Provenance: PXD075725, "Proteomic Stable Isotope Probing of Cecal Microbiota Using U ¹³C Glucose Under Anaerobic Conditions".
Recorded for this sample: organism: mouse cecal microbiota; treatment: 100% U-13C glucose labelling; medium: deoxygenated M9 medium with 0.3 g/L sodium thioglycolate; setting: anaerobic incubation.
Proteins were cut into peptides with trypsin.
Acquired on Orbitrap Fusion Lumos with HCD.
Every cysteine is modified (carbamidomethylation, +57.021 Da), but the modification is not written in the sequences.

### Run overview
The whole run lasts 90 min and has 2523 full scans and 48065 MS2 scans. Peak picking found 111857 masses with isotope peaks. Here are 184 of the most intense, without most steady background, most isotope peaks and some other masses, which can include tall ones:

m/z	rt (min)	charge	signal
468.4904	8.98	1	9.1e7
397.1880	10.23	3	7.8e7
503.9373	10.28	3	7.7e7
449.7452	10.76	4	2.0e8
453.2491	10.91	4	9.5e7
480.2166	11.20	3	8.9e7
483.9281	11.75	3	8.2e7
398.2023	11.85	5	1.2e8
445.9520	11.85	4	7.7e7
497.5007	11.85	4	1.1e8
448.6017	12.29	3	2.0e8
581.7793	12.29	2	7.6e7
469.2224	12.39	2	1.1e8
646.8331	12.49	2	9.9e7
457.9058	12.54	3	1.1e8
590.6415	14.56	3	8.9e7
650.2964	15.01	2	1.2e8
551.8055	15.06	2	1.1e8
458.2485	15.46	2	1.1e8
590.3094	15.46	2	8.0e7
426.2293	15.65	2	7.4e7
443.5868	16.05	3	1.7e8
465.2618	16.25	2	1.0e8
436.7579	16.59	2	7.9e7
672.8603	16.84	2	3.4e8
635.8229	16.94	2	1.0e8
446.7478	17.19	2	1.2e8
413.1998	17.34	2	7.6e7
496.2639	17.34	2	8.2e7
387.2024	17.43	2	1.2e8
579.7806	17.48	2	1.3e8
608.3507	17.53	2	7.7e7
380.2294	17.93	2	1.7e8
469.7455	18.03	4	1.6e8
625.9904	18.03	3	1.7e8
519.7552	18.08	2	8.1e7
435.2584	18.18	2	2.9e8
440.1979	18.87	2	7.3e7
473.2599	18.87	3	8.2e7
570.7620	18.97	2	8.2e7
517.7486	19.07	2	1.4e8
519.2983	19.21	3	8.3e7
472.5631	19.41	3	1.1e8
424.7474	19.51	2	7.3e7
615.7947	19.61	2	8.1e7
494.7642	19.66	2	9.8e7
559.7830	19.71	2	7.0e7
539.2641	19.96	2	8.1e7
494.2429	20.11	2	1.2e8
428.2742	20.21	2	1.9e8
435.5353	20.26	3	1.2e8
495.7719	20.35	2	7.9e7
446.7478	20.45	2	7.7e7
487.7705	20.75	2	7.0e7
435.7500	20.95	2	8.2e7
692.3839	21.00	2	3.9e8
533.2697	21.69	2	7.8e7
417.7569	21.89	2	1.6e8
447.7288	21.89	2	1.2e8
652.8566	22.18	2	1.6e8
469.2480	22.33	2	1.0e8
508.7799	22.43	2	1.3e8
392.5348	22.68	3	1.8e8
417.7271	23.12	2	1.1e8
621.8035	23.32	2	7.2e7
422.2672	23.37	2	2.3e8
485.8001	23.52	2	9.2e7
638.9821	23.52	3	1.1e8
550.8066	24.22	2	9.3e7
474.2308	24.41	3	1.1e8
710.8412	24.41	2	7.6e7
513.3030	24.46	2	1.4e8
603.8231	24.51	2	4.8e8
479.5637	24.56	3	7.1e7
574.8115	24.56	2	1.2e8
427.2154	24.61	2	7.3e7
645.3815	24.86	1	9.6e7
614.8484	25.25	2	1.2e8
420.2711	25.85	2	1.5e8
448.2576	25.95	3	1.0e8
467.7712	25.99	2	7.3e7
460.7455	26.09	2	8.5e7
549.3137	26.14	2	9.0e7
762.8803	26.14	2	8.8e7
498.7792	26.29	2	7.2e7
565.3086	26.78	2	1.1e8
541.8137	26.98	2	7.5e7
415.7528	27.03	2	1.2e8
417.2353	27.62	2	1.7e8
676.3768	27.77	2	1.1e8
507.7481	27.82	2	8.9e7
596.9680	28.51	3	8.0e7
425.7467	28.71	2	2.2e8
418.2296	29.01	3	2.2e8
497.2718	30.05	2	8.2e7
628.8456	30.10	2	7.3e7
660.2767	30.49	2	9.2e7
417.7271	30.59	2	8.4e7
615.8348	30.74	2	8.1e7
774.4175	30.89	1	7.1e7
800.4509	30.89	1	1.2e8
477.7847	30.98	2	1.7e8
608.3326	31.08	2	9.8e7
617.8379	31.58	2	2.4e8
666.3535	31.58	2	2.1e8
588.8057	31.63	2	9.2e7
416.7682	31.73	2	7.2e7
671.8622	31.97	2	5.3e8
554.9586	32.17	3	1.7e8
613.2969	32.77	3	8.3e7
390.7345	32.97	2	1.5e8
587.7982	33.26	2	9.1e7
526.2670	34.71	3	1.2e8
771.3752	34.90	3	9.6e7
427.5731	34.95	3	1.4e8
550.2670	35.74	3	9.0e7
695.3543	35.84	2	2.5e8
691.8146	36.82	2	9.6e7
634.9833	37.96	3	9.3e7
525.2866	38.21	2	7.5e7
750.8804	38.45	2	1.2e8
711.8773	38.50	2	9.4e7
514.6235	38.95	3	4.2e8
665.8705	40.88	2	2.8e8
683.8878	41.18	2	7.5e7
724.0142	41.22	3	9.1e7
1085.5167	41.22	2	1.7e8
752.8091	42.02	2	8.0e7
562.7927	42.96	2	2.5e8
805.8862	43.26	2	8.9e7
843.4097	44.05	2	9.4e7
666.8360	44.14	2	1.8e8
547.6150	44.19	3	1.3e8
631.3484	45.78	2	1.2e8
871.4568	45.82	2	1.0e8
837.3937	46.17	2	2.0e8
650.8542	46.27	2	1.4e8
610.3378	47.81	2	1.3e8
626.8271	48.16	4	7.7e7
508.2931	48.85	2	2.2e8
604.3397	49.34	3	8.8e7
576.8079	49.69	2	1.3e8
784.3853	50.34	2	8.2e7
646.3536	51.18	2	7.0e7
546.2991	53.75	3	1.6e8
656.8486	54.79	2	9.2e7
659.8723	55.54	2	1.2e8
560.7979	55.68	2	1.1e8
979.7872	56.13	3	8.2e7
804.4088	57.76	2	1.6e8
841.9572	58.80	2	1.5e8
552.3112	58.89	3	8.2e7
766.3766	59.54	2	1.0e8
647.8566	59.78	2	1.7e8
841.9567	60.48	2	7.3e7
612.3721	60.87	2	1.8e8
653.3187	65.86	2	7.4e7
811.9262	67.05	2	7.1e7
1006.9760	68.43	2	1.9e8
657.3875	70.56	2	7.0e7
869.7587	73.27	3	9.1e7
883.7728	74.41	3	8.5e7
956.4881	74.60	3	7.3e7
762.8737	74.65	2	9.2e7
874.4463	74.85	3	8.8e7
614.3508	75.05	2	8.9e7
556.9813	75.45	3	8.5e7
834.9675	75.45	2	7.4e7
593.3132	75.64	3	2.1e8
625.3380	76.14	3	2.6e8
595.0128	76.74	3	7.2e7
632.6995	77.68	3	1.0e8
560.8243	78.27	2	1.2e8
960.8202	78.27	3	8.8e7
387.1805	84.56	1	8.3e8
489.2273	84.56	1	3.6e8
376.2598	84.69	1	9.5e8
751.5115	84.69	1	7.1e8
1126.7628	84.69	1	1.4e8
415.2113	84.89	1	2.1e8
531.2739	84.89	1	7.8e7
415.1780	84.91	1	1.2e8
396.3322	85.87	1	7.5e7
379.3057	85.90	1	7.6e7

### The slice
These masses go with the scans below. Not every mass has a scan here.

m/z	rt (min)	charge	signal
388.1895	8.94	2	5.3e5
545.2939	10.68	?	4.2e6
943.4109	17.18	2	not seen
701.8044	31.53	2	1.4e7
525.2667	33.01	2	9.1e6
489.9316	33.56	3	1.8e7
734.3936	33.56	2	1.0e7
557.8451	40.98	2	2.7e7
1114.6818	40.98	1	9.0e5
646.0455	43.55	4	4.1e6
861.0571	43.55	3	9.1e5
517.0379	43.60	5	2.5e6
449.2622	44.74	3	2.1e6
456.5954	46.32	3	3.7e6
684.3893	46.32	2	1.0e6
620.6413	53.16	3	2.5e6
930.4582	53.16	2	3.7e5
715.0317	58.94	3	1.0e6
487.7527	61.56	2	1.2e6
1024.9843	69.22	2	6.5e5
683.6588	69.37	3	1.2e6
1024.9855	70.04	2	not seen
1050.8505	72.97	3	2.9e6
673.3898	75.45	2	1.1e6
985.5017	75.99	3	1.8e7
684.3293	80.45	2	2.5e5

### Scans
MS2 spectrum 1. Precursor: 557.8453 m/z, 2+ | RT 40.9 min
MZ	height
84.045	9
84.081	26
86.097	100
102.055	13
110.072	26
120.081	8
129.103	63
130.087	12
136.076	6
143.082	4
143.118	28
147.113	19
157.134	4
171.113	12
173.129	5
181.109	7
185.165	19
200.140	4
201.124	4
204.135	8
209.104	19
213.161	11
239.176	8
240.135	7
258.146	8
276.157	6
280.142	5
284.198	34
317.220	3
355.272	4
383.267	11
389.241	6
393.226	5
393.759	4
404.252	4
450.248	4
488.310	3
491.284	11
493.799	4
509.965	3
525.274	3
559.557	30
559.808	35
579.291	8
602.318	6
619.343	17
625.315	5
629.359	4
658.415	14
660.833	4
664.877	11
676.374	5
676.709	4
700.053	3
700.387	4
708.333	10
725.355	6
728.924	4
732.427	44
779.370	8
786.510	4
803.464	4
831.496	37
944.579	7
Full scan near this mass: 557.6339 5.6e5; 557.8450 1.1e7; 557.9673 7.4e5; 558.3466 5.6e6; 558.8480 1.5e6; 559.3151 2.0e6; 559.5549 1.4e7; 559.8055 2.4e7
Candidate sequences:
#1 GLIVIQSSIGK (99%)
Fragment ions: y1 147.113, y2 204.135, y3 317.220, y4 404.252, y5 491.284, y6 619.343, y7 732.427, y8 831.496, y9 944.579, b2 171.113, b3 284.198, b4 383.267, y1-H2O 129.103, y1-NH3 130.087, y6-NH3 602.318, a2 143.118, a4 355.272, internal-SI-CO 173.129, internal-IV-CO 185.165, internal-SI 201.124, internal-IV 213.161, internal-SIG-H2O 240.135, internal-SIG 258.146, immonium Q-NH3 84.045, immonium K-NH3 84.081, immonium L/I 86.097

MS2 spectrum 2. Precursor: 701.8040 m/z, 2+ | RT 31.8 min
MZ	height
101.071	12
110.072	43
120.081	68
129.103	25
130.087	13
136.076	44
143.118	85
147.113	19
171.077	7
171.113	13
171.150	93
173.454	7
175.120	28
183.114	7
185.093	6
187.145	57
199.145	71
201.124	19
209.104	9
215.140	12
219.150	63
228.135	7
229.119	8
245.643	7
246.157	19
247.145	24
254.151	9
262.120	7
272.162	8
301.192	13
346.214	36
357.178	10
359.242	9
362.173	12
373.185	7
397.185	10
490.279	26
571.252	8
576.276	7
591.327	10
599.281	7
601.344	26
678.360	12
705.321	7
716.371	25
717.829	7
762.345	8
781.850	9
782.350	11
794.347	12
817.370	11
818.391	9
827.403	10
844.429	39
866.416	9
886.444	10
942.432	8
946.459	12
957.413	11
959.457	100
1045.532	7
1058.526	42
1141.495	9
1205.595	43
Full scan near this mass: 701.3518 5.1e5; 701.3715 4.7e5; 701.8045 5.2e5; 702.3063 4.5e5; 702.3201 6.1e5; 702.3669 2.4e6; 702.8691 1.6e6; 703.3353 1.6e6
Candidate sequences:
#1 FNPSYGFDNEGR (90%)
Fragment ions: y1 175.120, y7 794.347, y8 957.413, y10 1141.495, y10 2+ 571.252, b2 262.120, immonium F 120.081, immonium Y 136.076
Likely also present: DLQVQLEGTENR (2+), giving b2 229.119, b3 357.178, y5 576.276, y6 705.321, y8 946.459, y9 1045.532

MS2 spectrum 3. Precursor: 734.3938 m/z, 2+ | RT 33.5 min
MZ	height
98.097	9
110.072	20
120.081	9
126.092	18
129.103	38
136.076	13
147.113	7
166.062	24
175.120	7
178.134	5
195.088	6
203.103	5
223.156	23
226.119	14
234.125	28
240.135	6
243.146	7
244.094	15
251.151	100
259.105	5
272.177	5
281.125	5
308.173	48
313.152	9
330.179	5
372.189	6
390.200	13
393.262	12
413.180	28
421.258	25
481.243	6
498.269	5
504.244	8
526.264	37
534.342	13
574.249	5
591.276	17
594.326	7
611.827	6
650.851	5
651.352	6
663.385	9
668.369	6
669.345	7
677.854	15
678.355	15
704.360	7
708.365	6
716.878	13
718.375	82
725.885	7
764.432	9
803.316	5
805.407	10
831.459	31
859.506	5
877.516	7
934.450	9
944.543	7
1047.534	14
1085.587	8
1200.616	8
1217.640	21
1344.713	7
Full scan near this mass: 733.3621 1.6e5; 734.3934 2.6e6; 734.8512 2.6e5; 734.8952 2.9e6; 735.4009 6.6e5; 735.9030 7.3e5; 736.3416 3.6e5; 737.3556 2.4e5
Candidate sequences:
#1 LHGILETLSNKEN (99%)
Fragment ions: y3 390.200, y4 504.244, y5 591.276, y6 704.360, y7 805.407, y8 934.450, y9 1047.534, y11 1217.640, y12 2+ 677.854, b2 251.151, b3 308.173, b4 421.258, b5 534.342, b6 663.385, b7 764.432, b8 877.516, b12 2+ 668.369, y2-H2O 244.094, y3-H2O 372.189, y5-NH3 574.249, y11-NH3 1200.616, y12-NH3 2+ 669.345, b8-H2O 859.506, a2 223.156, a4 393.262, precursor-NH3 2+ 725.885, internal-HG 195.088, internal-NK 243.146, internal-SNK 330.179, immonium H 110.072, y12 2+ 13C 678.355

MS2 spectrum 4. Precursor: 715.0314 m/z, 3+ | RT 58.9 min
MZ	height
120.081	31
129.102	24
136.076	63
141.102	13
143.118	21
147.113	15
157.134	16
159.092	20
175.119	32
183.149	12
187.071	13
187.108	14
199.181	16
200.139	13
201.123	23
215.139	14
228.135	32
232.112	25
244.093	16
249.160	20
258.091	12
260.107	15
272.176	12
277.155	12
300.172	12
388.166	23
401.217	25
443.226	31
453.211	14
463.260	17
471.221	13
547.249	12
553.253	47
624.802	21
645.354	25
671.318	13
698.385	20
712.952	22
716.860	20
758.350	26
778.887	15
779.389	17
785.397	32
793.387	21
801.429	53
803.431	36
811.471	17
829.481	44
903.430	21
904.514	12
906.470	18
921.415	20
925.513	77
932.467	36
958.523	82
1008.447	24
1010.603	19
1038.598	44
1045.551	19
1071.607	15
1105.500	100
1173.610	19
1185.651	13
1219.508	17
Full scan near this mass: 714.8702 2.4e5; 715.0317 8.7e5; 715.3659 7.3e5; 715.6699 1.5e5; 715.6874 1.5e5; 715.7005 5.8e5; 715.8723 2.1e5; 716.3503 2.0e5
Candidate sequences:
#1 LLRGEEINLPSYSFEYGR (99%)
Fragment ions: y1 175.119, y5 671.318, y6 758.350, y7 921.415, y8 1008.447, y9 1105.500, y9 2+ 553.253, b6 698.385, b7 811.471, b8 925.513, b8 2+ 463.260, b9 1038.598, b14-H2O 2+ 801.429, a2 199.181, a9 1010.603, immonium F 120.081, immonium Y 136.076

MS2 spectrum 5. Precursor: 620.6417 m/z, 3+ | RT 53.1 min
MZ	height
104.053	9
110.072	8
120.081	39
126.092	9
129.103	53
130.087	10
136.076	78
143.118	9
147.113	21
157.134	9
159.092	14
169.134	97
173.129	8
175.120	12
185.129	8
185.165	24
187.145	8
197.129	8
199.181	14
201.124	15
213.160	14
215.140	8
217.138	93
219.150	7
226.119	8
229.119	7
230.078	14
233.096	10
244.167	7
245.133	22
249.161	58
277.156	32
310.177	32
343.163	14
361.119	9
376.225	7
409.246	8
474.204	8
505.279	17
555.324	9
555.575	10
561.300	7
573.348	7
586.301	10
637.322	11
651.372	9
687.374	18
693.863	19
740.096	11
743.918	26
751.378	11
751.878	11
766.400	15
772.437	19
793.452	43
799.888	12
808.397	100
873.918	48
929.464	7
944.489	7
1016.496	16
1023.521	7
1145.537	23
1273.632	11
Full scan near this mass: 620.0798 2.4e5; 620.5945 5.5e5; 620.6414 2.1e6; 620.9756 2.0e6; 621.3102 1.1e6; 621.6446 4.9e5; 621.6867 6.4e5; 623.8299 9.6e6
Candidate sequences:
#1 LMNDIKESYDELVYK (99%)
Fragment ions: y1 147.113, y2 310.177, y3 409.246, y5 651.372, y6 766.400, y7 929.464, y8 1016.496, y9 1145.537, y10 1273.632, y10 2+ 637.322, y11 2+ 693.863, y12 2+ 751.378, y13 2+ 808.397, y14 2+ 873.918, b2 245.133, b4 474.204, y1-H2O 129.103, y1-NH3 130.087, y13-NH3 2+ 799.888, a2 217.138, internal-LV-CO 185.165, internal-DI-CO 201.124, internal-LV 213.160, internal-DI 229.119, internal-ND 230.078, internal-NDI 343.163, internal-MND 361.119, internal-LVY 376.225, immonium M 104.053, immonium Y 136.076, y12 2+ 13C 751.878

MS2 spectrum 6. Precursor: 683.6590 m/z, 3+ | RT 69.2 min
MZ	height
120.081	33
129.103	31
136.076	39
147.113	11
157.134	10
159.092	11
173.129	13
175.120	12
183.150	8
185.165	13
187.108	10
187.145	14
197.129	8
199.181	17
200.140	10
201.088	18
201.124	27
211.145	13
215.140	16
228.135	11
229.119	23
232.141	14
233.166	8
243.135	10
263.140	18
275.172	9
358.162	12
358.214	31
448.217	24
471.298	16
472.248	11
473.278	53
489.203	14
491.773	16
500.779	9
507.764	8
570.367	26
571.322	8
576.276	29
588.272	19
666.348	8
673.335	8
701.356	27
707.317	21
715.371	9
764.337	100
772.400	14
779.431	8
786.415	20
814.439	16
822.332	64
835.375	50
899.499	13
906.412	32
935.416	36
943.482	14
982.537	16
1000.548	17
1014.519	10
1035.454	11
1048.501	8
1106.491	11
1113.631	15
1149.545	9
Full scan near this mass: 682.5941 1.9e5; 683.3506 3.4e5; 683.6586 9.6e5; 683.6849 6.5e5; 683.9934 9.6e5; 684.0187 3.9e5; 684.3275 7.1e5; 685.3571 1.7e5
Candidate sequences:
#1 VEEMVLIEAEAAGMQSEGR (99%)
Fragment ions: y1 175.120, y2 232.141, y4 448.217, y5 576.276, y6 707.317, y7 764.337, y8 835.375, y9 906.412, y10 1035.454, y11 1106.491, b2 229.119, b3 358.162, b4 489.203, b5 588.272, b6 701.356, b7 814.439, b8 943.482, b9 1014.519, a2 201.124

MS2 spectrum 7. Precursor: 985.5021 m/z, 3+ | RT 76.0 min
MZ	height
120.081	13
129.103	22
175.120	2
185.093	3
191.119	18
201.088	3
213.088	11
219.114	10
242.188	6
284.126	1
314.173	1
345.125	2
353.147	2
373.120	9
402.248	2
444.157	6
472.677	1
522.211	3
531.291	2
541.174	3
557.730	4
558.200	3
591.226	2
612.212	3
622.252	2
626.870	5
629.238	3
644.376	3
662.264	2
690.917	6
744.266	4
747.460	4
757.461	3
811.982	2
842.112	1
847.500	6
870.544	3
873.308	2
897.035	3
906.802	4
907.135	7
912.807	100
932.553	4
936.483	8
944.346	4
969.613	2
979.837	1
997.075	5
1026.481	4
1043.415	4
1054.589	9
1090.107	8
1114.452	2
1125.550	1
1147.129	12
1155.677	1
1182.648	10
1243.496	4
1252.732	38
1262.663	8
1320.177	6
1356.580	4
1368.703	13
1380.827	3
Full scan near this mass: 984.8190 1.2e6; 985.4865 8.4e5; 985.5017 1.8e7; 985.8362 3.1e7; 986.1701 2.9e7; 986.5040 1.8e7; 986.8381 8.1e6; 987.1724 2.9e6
Candidate sequences:
#1 FAPDCANADEAVAELKPGEVLLLENLR (99%)
Fragment ions: y1 175.120, y3 402.248, y4 531.291, y5 644.376, y6 757.461, y7 870.544, y8 969.613, y10 1155.677, y11 1252.732, y11 2+ 626.870, y12 1380.827, y12 2+ 690.917, y13 2+ 747.460, y14 2+ 811.982, y15 2+ 847.500, y16 2+ 897.035, y17 2+ 932.553, y18 2+ 997.075, y19 2+ 1054.589, y20 2+ 1090.107, y21 2+ 1147.129, y22 2+ 1182.648, y23 2+ 1262.663, y24 2+ 1320.177, y25 2+ 1368.703, y25 3+ 912.807, y26 3+ 936.483, b2 219.114, b5 591.226, b6 662.264, a2 191.119, precursor-NH3 3+ 979.837, internal-PD-CO 185.093, internal-EA 201.088, internal-PD 213.088, internal-LK 242.188, internal-APD 284.126, internal-AEL 314.173, internal-PDC 373.120, internal-APDC 444.157, internal-PDCAN 558.200, internal-PDCANA 629.238, immonium F 120.081

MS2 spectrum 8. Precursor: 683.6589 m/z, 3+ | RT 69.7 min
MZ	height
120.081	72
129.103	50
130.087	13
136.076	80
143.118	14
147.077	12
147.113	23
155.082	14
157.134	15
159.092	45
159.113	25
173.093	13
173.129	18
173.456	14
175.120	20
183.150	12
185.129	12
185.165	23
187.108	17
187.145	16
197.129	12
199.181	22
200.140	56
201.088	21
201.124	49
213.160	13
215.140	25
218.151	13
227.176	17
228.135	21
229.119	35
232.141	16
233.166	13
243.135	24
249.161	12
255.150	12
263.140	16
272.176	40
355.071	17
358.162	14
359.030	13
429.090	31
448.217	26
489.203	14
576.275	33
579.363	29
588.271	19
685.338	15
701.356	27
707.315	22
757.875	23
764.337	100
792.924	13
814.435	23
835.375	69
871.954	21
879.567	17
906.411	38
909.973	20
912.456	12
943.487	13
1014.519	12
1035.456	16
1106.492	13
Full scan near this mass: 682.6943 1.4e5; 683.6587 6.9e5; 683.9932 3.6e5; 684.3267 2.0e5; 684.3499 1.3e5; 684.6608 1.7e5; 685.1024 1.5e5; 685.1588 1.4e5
The same precursor as scan 6 and at about the same time. Recurring here: scan 6's y4, y5, y6, y7, y8, y9, y10 and y11.
Candidate sequences:
#1 VEEMVLIEAEAAGMQSEGR (99%)
Fragment ions: y1 175.120, y2 232.141, y4 448.217, y5 576.275, y6 707.315, y7 764.337, y8 835.375, y9 906.411, y10 1035.456, y11 1106.492, b2 229.119, b3 358.162, b4 489.203, b5 588.271, b6 701.356, b7 814.435, b8 943.487, b9 1014.519, a2 201.124

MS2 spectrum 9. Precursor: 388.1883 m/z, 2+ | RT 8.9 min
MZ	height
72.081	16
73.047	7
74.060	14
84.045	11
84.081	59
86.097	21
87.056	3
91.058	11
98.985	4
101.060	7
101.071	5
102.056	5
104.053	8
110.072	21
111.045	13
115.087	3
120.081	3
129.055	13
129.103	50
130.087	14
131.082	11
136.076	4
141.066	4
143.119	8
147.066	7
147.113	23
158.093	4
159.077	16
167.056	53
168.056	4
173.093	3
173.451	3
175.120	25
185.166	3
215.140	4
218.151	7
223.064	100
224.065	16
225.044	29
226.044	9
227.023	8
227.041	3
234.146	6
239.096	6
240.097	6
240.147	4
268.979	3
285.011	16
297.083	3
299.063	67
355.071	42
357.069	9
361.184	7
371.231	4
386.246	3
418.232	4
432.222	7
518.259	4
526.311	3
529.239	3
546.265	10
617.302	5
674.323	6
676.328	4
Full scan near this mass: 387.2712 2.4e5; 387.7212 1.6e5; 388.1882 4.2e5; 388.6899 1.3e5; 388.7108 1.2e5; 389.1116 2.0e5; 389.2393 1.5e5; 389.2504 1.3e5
Candidate sequences:
#1 TGANAGER (90%)
Fragment ions: y1 175.120, y3 361.184, y4 432.222, y5 546.265, y6 617.302, y7 674.323, b2 159.077, y1-NH3 158.093, y5-NH3 529.239, b2-H2O 141.066, a1 74.060, a2 131.082, immonium E-H2O 84.045, immonium N 87.056, immonium E 102.056

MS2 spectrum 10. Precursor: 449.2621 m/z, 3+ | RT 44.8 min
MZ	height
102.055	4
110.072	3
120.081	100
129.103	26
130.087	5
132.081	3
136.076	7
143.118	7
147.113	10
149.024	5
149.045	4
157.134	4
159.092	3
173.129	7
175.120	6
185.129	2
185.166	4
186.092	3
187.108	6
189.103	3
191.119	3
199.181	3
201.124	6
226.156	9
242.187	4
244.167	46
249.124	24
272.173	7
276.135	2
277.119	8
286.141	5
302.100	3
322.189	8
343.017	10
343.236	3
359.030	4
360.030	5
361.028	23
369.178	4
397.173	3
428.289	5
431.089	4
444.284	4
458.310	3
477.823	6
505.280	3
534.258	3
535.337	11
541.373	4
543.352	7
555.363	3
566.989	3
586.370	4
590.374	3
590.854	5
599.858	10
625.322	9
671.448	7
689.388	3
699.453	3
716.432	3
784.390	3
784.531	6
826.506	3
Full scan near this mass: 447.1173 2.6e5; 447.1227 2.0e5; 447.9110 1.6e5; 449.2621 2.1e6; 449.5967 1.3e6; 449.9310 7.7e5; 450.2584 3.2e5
Candidate sequences: none found

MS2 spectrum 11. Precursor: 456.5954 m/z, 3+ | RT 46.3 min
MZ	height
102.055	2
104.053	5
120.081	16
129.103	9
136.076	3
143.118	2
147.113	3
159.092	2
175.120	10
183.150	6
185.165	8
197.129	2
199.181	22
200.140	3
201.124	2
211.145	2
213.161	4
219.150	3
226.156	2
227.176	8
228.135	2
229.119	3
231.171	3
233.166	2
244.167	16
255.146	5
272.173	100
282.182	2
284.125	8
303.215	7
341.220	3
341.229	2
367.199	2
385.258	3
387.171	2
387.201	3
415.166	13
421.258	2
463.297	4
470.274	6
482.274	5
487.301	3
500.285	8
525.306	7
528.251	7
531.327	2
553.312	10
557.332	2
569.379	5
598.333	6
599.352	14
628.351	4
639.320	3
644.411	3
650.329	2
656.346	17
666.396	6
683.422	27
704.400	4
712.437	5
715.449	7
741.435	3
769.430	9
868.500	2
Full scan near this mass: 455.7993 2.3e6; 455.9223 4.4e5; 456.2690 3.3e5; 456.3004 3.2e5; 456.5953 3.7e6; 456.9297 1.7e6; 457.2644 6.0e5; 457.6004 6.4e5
Candidate sequences:
#1 KLPDAMIVIDPR (99%)
Fragment ions: y1 175.120, y2 272.173, y3 387.201, y4 500.285, y5 599.352, y6 712.437, b5 525.306, b6 656.346, b7 769.430, b8 868.500, y2-NH3 255.146, y4-H2O 482.274, b6-NH3 639.320, a6 628.351, a7 741.435, internal-LP-CO 183.150, internal-IV-CO 185.165, internal-ID-CO 201.124, internal-LP 211.145, internal-IV 213.161, internal-ID 229.119, internal-PDA 284.125, internal-PDAM 415.166, internal-PDAMI 528.251, immonium M 104.053

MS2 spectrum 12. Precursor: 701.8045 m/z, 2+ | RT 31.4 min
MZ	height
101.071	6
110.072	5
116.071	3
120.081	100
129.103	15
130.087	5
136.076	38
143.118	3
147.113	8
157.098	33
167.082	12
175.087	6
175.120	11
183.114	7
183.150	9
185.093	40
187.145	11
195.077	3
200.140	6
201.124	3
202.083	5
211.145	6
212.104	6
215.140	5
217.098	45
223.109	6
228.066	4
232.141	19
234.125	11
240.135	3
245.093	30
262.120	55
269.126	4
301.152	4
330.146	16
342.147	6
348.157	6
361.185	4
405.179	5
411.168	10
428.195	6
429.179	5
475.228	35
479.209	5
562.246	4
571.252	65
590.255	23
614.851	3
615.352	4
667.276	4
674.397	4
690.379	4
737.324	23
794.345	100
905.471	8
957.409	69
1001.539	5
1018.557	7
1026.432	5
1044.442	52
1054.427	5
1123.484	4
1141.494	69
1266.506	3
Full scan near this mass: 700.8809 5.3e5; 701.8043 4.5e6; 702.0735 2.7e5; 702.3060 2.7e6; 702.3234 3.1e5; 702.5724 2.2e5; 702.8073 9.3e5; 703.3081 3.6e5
Same precursor as scan 2 and at about the same time. Recurring here: that scan's b2, y1, y7, y8, y10 and y10 2+.
Candidate sequences:
#1 FNPSYGFDNEGR (99%)
Fragment ions: y1 175.120, y2 232.141, y3 361.185, y4 475.228, y5 590.255, y6 737.324, y7 794.345, y8 957.409, y8 2+ 479.209, y9 1044.442, y10 1141.494, y10 2+ 571.252, b2 262.120, y9-H2O 1026.432, y10-H2O 1123.484, y10-H2O 2+ 562.246, b2-NH3 245.093, b3-NH3 342.147, b4-H2O 428.195, b4-NH3 429.179, a2 234.125, internal-PS-CO 157.098, internal-PS-H2O 167.082, internal-PS 185.093, internal-NP 212.104, internal-PSY-H2O 330.146, internal-PSY 348.157, internal-PSYG 405.179, internal-PSYGFD 667.276, immonium F 120.081, immonium Y 136.076

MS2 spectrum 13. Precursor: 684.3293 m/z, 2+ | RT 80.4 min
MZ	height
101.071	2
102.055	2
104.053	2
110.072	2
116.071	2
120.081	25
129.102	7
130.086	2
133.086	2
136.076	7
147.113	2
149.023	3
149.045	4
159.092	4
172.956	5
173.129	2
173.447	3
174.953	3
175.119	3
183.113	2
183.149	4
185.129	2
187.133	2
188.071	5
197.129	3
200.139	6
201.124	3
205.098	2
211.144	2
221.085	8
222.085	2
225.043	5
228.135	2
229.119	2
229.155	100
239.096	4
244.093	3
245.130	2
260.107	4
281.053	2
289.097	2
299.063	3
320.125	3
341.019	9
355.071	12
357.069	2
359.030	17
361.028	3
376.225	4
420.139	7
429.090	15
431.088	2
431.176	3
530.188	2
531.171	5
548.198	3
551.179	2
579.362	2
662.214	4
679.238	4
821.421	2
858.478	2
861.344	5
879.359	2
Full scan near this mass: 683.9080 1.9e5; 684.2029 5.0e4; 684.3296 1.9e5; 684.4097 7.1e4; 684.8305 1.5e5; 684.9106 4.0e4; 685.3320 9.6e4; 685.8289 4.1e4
Candidate sequences:
#1 QCMQMISLFPL (98%)
Fragment ions: y2 229.155, y3 376.225, b2 289.097, b3 420.139, b4 548.198, b5 679.238, b7 879.359, y2-H2O 211.144, b4-H2O 530.188, b4-NH3 531.171, b5-NH3 662.214, b7-H2O 861.344, a1 101.071, internal-IS-CO 173.129, internal-IS-H2O 183.113, internal-IS 201.124, internal-FP 245.130, internal-MQ 260.107, internal-CMQM 551.179, immonium M 104.053, immonium F 120.081

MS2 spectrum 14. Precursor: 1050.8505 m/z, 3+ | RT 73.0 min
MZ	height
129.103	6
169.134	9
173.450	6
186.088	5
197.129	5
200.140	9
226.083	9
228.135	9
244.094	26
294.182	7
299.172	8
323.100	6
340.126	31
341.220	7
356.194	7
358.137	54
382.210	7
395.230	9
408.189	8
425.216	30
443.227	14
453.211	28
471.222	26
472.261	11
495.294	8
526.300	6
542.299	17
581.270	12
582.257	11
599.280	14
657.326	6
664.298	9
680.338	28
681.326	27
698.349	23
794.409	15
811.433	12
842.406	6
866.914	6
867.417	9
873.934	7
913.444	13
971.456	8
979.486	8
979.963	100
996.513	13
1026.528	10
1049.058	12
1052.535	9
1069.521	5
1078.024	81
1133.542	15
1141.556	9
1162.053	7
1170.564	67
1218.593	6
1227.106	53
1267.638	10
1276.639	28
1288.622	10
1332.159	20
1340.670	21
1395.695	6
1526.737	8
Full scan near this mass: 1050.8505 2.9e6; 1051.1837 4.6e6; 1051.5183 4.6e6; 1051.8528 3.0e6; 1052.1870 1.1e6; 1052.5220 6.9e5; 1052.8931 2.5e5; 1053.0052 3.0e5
Candidate sequences:
#1 ENNIQVLGQPVPESDNKFDIANADFTFK (99%)
Fragment ions: y2 294.182, y3 395.230, y4 542.299, y5 657.326, y7 842.406, y8 913.444, y9 1026.528, y10 1141.556, y11 1288.622, y15 2+ 866.914, y17 2+ 979.963, y19 2+ 1078.024, y21 2+ 1170.564, y22 2+ 1227.106, y23 2+ 1276.639, y24 2+ 1340.670, b2 244.094, b3 358.137, b4 471.222, b5 599.280, b6 698.349, b7 811.433, b9 996.513, y1-H2O 129.103, y17-NH3 2+ 971.456, y20-NH3 2+ 1133.542, y21-NH3 2+ 1162.053, y22-NH3 2+ 1218.593, y23-H2O 2+ 1267.638, y24-NH3 2+ 1332.159, b2-H2O 226.083, b3-H2O 340.126, b4-H2O 453.211, b5-H2O 581.270, b5-NH3 582.257, b6-H2O 680.338, b6-NH3 681.326, b7-NH3 794.409, b9-NH3 979.486, a4 443.227, internal-PV-CO 169.134, internal-GQ 186.088, internal-PV 197.129, internal-NI-CO 200.140, internal-NI 228.135, internal-LGQ 299.172, internal-IQV 341.220, internal-NIQ 356.194, internal-GQPV 382.210, y15 2+ 13C 867.417

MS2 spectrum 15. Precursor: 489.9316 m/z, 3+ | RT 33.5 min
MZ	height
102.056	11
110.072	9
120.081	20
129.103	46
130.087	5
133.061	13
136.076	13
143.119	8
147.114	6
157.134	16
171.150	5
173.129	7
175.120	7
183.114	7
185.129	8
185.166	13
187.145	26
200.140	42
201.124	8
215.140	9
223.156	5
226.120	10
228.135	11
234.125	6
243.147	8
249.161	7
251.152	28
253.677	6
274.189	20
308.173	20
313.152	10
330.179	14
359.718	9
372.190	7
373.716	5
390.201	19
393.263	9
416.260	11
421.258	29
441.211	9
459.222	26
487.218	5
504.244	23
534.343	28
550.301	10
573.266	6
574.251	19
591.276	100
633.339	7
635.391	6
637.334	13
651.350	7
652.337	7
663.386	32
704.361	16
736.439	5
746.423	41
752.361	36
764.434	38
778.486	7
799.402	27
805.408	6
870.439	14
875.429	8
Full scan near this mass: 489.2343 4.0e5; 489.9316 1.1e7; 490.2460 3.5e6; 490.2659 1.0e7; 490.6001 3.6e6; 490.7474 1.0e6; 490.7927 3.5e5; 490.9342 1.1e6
The same neutral mass as scan 3, in a different charge state and at about the same time. Recurring here: scan 3's b5, b6, b7, y3, y4, y5, y6 and y7.
Candidate sequences:
#1 LHGILETLSNKEN (99%)
Fragment ions: y1 133.061, y3 390.201, y4 504.244, y5 591.276, y6 704.361, y7 805.408, b2 251.152, b3 308.173, b4 421.258, b5 534.343, b6 663.386, b7 764.434, y3-H2O 372.190, y4-NH3 487.218, y5-H2O 573.266, y5-NH3 574.251, b7-H2O 746.423, b7-H2O 2+ 373.716, a2 223.156, a4 393.263, a6 635.391, a7 736.439, internal-LS-CO 173.129, internal-LS-H2O 183.114, internal-TL-CO 187.145, internal-LS 201.124, internal-TL 215.140, internal-NK 243.147, internal-SNK 330.179, internal-SNKE 459.222, immonium E 102.056, immonium H 110.072

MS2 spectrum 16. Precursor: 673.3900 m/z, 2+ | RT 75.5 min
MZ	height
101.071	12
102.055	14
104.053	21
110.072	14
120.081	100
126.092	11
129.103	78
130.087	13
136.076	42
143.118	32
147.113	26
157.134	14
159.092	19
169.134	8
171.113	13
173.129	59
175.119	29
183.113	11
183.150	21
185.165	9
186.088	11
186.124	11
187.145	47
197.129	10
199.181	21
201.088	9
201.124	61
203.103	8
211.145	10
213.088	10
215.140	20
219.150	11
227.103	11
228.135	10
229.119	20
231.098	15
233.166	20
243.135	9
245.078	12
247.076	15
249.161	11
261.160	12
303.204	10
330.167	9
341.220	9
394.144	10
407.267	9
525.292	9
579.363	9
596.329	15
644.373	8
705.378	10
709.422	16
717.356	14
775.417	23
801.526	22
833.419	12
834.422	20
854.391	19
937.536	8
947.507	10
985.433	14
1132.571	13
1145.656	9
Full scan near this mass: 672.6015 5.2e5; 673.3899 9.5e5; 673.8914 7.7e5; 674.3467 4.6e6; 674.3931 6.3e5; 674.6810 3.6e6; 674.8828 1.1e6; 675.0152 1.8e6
Candidate sequences:
#1 SITENPLAIFIK (90%)
Fragment ions: y1 147.113, y3 407.267, y7 801.526, y10 1145.656, b2 201.124, y1-H2O 129.103, y1-NH3 130.087, b2-H2O 183.113, a2 173.129, immonium E 102.055, immonium F 120.081
Likely also present: LDPDKIVGVVMSDSFDGVK (3+), giving b2 229.119, y3 303.204, y8 854.391, b9 937.536, y9 985.433

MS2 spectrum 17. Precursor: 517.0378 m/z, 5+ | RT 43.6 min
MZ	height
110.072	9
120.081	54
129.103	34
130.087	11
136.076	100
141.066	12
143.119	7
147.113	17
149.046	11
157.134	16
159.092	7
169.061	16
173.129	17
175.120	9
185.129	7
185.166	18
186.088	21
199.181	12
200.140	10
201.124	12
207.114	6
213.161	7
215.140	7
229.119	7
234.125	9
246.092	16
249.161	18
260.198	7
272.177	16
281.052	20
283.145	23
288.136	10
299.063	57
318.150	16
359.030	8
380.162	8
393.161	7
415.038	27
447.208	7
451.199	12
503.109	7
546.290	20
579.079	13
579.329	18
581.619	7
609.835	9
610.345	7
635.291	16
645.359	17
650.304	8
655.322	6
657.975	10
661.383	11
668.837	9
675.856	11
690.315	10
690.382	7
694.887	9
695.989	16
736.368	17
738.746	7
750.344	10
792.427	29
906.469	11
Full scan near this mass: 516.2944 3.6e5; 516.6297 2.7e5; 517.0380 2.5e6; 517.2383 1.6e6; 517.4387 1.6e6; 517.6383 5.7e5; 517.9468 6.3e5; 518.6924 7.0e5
Candidate sequences:
#1 ANFYNDNDSLKHYLNHPMMEK (90%)
Fragment ions: y1 147.113, y5 635.291, y5 2+ 318.150, y10 2+ 650.304, y14 3+ 581.619, y16 3+ 657.975, y17 3+ 695.989, y18 3+ 750.344, b2 186.088, y1-H2O 129.103, y1-NH3 130.087, b2-NH3 169.061, immonium H 110.072, immonium F 120.081, immonium Y 136.076

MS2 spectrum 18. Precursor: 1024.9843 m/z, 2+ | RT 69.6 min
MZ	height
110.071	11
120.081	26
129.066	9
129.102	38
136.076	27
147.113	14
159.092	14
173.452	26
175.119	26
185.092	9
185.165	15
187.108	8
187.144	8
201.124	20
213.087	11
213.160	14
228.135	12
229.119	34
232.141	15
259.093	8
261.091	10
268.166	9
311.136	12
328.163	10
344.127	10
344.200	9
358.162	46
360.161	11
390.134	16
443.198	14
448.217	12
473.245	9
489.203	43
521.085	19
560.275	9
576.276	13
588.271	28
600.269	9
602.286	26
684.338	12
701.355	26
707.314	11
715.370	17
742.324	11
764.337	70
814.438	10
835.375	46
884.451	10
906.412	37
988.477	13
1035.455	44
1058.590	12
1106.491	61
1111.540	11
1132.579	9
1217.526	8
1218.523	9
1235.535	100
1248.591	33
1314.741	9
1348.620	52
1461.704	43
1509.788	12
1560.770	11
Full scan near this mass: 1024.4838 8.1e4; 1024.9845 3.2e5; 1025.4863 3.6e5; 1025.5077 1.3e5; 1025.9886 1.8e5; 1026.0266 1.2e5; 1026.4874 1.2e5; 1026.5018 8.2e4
Same neutral mass as scan 8, in a different charge state and at about the same time. The peaks in common include scan 8's y4, y5, y6, y7, y8, y9, y10 and y11.
Candidate sequences:
#1 VEEMVLIEAEAAGMQSEGR (99%)
Fragment ions: y1 175.119, y2 232.141, y4 448.217, y5 576.276, y6 707.314, y7 764.337, y8 835.375, y9 906.412, y10 1035.455, y11 1106.491, y12 1235.535, y13 1348.620, y14 1461.704, y15 1560.770, b2 229.119, b3 358.162, b4 489.203, b5 588.271, b6 701.355, b7 814.438, y12-H2O 1217.526, a2 201.124, a5 560.275, internal-AG 129.066, internal-VL-CO 185.165, internal-VL 213.160, internal-EE 259.093, internal-EM 261.091, internal-MVL 344.200, internal-EMV 360.161, internal-EEM 390.134, internal-EMVL 473.245, y12-H2O 13C 1218.523

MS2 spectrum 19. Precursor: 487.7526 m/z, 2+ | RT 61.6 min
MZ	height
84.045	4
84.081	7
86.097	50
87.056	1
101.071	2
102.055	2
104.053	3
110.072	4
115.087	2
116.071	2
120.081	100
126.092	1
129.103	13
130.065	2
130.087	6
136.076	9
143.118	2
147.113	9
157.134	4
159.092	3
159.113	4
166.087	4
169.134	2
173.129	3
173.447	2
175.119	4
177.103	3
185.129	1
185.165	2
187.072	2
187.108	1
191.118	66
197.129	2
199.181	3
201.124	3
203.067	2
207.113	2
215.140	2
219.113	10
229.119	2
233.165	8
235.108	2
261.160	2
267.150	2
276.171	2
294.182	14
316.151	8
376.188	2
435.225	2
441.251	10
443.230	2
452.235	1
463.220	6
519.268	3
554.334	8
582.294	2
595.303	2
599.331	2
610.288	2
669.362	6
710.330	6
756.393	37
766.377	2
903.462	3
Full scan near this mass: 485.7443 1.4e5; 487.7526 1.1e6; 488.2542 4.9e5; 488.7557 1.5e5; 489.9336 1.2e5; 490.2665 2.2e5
Candidate sequences:
#1 AFSDIFFK (99%)
Fragment ions: y1 147.113, y2 294.182, y3 441.251, y4 554.334, y5 669.362, y6 756.393, y7 903.462, y7 2+ 452.235, b2 219.113, y1-H2O 129.103, y1-NH3 130.087, y2-H2O 276.171, y7-H2O 2+ 443.230, a2 191.118, internal-DI-CO 201.124, internal-SD 203.067, internal-FS-CO 207.113, internal-DI 229.119, internal-IF-CO 233.165, internal-FS 235.108, internal-IF 261.160, internal-SDI 316.151, internal-DIF 376.188, internal-FSDI 463.220, immonium K-NH3 84.081, immonium L/I 86.097, immonium F 120.081

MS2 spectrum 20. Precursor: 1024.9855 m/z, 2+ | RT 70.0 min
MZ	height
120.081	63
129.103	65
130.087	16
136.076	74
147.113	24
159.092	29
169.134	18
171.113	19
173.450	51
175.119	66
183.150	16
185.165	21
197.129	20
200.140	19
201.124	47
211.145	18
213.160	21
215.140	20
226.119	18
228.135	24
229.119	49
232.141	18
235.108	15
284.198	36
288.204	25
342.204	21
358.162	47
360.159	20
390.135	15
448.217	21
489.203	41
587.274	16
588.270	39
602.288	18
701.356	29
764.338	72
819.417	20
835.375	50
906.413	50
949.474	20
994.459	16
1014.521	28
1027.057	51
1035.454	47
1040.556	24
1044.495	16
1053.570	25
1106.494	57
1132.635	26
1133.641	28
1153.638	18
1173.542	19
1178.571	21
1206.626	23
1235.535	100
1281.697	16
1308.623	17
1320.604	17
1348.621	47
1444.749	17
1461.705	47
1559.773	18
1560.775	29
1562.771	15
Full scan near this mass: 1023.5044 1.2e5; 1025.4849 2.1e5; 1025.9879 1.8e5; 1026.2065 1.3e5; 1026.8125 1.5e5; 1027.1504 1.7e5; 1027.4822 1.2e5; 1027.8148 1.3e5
The same neutral mass as scan 6, in a different charge state. Recurring here: scan 6's y1, y2, y4, y7, y8, y9, y10 and y11.
Candidate sequences:
#1 VEEMVLIEAEAAGMQSEGR (99%)
Fragment ions: y1 175.119, y2 232.141, y4 448.217, y7 764.338, y8 835.375, y9 906.413, y10 1035.454, y11 1106.494, y12 1235.535, y13 1348.621, y14 1461.705, y15 1560.775, b2 229.119, b3 358.162, b4 489.203, b5 588.270, b6 701.356, b9 1014.521, a2 201.124, internal-VL-CO 185.165, internal-VL 213.160, internal-EMV 360.159, internal-EEM 390.135

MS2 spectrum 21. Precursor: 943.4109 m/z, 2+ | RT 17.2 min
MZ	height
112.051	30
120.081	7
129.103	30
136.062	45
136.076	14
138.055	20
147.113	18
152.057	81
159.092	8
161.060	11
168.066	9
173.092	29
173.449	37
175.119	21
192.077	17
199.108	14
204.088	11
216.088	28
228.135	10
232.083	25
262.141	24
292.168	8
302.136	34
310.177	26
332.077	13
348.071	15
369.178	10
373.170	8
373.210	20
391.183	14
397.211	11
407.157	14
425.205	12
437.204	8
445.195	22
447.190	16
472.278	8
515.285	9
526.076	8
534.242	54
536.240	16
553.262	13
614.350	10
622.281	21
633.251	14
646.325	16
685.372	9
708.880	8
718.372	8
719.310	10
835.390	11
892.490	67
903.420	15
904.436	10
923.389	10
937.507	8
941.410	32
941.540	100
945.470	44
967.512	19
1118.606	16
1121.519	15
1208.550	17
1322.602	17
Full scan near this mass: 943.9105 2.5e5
Candidate sequences:
#1 YGDDLNSGTQNVSGSSER (90%)
Fragment ions: y1 175.119, y6 622.281, y8 835.390, y11 1121.519, y12 1208.550, y13 1322.602, b9 923.389, immonium Y 136.076

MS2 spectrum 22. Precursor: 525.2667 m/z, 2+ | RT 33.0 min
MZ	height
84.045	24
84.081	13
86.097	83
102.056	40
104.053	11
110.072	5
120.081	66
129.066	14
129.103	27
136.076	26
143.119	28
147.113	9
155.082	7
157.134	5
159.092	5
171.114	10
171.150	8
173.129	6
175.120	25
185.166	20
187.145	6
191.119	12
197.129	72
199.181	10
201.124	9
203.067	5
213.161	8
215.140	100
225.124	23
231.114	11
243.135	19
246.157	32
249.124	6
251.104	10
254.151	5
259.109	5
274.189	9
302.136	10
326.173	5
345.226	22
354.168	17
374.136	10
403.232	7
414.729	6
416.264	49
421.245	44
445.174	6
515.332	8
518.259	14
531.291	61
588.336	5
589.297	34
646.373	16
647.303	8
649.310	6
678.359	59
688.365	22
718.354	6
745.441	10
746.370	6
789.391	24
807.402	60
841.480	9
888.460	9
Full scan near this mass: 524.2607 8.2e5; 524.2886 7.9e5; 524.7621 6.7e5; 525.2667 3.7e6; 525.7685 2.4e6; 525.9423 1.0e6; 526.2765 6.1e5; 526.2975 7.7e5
Candidate sequences:
#1 EIEFDAVAR (99%)
Fragment ions: y1 175.120, y2 246.157, y3 345.226, y4 416.264, y5 531.291, y6 678.359, y7 807.402, b2 243.135, y7-H2O 789.391, b2-H2O 225.124, b3-H2O 354.168, a1 102.056, a2 215.140, internal-AV-CO 143.119, internal-AV 171.114, immonium E-H2O 84.045, immonium L/I 86.097, immonium F 120.081
Likely also present: SDVVMVIGAR (2+), giving b2 203.067, b3 302.136, y5 515.332, y6 646.373, y7 745.441

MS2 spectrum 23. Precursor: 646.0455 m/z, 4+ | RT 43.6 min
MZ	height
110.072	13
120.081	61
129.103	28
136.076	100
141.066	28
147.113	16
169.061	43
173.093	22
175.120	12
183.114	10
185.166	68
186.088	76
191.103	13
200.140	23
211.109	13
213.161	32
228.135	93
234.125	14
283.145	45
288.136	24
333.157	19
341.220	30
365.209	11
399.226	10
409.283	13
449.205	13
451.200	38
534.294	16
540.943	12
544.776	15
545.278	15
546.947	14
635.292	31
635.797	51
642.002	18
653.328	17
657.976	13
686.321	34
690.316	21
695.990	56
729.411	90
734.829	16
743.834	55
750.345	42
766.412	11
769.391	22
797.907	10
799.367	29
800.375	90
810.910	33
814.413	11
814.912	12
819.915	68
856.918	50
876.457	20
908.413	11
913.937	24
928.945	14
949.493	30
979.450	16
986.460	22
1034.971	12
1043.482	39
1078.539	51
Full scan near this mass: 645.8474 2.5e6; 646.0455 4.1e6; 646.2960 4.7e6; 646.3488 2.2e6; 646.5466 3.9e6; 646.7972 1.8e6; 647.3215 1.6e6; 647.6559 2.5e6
Same neutral mass as scan 17, at another charge and at about the same time. Recurring here: scan 17's b2, y1, y5, y16 3+, y17 3+ and y18 3+.
Candidate sequences:
#1 ANFYNDNDSLKHYLNHPMMEK (90%)
Fragment ions: y1 147.113, y5 635.292, y13 2+ 814.413, y15 2+ 928.945, y16 2+ 986.460, y16 3+ 657.976, y17 2+ 1043.482, y17 3+ 695.990, y18 3+ 750.345, y19 3+ 799.367, b2 186.088, b3 333.157, y1-H2O 129.103, y17-NH3 2+ 1034.971, b2-NH3 169.061, immonium H 110.072, immonium F 120.081, immonium Y 136.076, y13 2+ 13C 814.912
Likely also present: VIEGYPVLMNR (2+), giving y1 175.120, b2 213.161, b4 399.226, y6 729.411, y8 949.493, y9 1078.539

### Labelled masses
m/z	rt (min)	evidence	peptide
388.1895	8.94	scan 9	TGANAGER
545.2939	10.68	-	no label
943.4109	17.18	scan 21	YGDDLNSGTQNVSGSSER
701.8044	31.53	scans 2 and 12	FNPSYGFDNEGR
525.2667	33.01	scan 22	EIEFDAVAR
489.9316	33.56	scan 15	LHGILETLSNKEN
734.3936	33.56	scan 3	LHGILETLSNKEN
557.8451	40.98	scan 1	GLIVIQSSIGK
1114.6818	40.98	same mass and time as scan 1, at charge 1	GLIVIQSSIGK
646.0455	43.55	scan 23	ANFYNDNDSLKHYLNHPMMEK
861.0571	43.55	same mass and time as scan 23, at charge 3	ANFYNDNDSLKHYLNHPMMEK
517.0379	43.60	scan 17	ANFYNDNDSLKHYLNHPMMEK
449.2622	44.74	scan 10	no label
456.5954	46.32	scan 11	KLPDAMIVIDPR
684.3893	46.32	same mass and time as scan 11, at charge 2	KLPDAMIVIDPR
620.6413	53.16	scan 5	LMNDIKESYDELVYK
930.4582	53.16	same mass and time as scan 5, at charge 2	LMNDIKESYDELVYK
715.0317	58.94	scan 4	LLRGEEINLPSYSFEYGR
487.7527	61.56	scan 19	AFSDIFFK
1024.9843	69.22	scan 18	VEEMVLIEAEAAGMQSEGR
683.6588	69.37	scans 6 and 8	VEEMVLIEAEAAGMQSEGR
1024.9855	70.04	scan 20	VEEMVLIEAEAAGMQSEGR
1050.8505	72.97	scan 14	ENNIQVLGQPVPESDNKFDIANADFTFK
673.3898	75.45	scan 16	SITENPLAIFIK
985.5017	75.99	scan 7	FAPDCANADEAVAELKPGEVLLLENLR
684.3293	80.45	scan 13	QCMQMISLFPL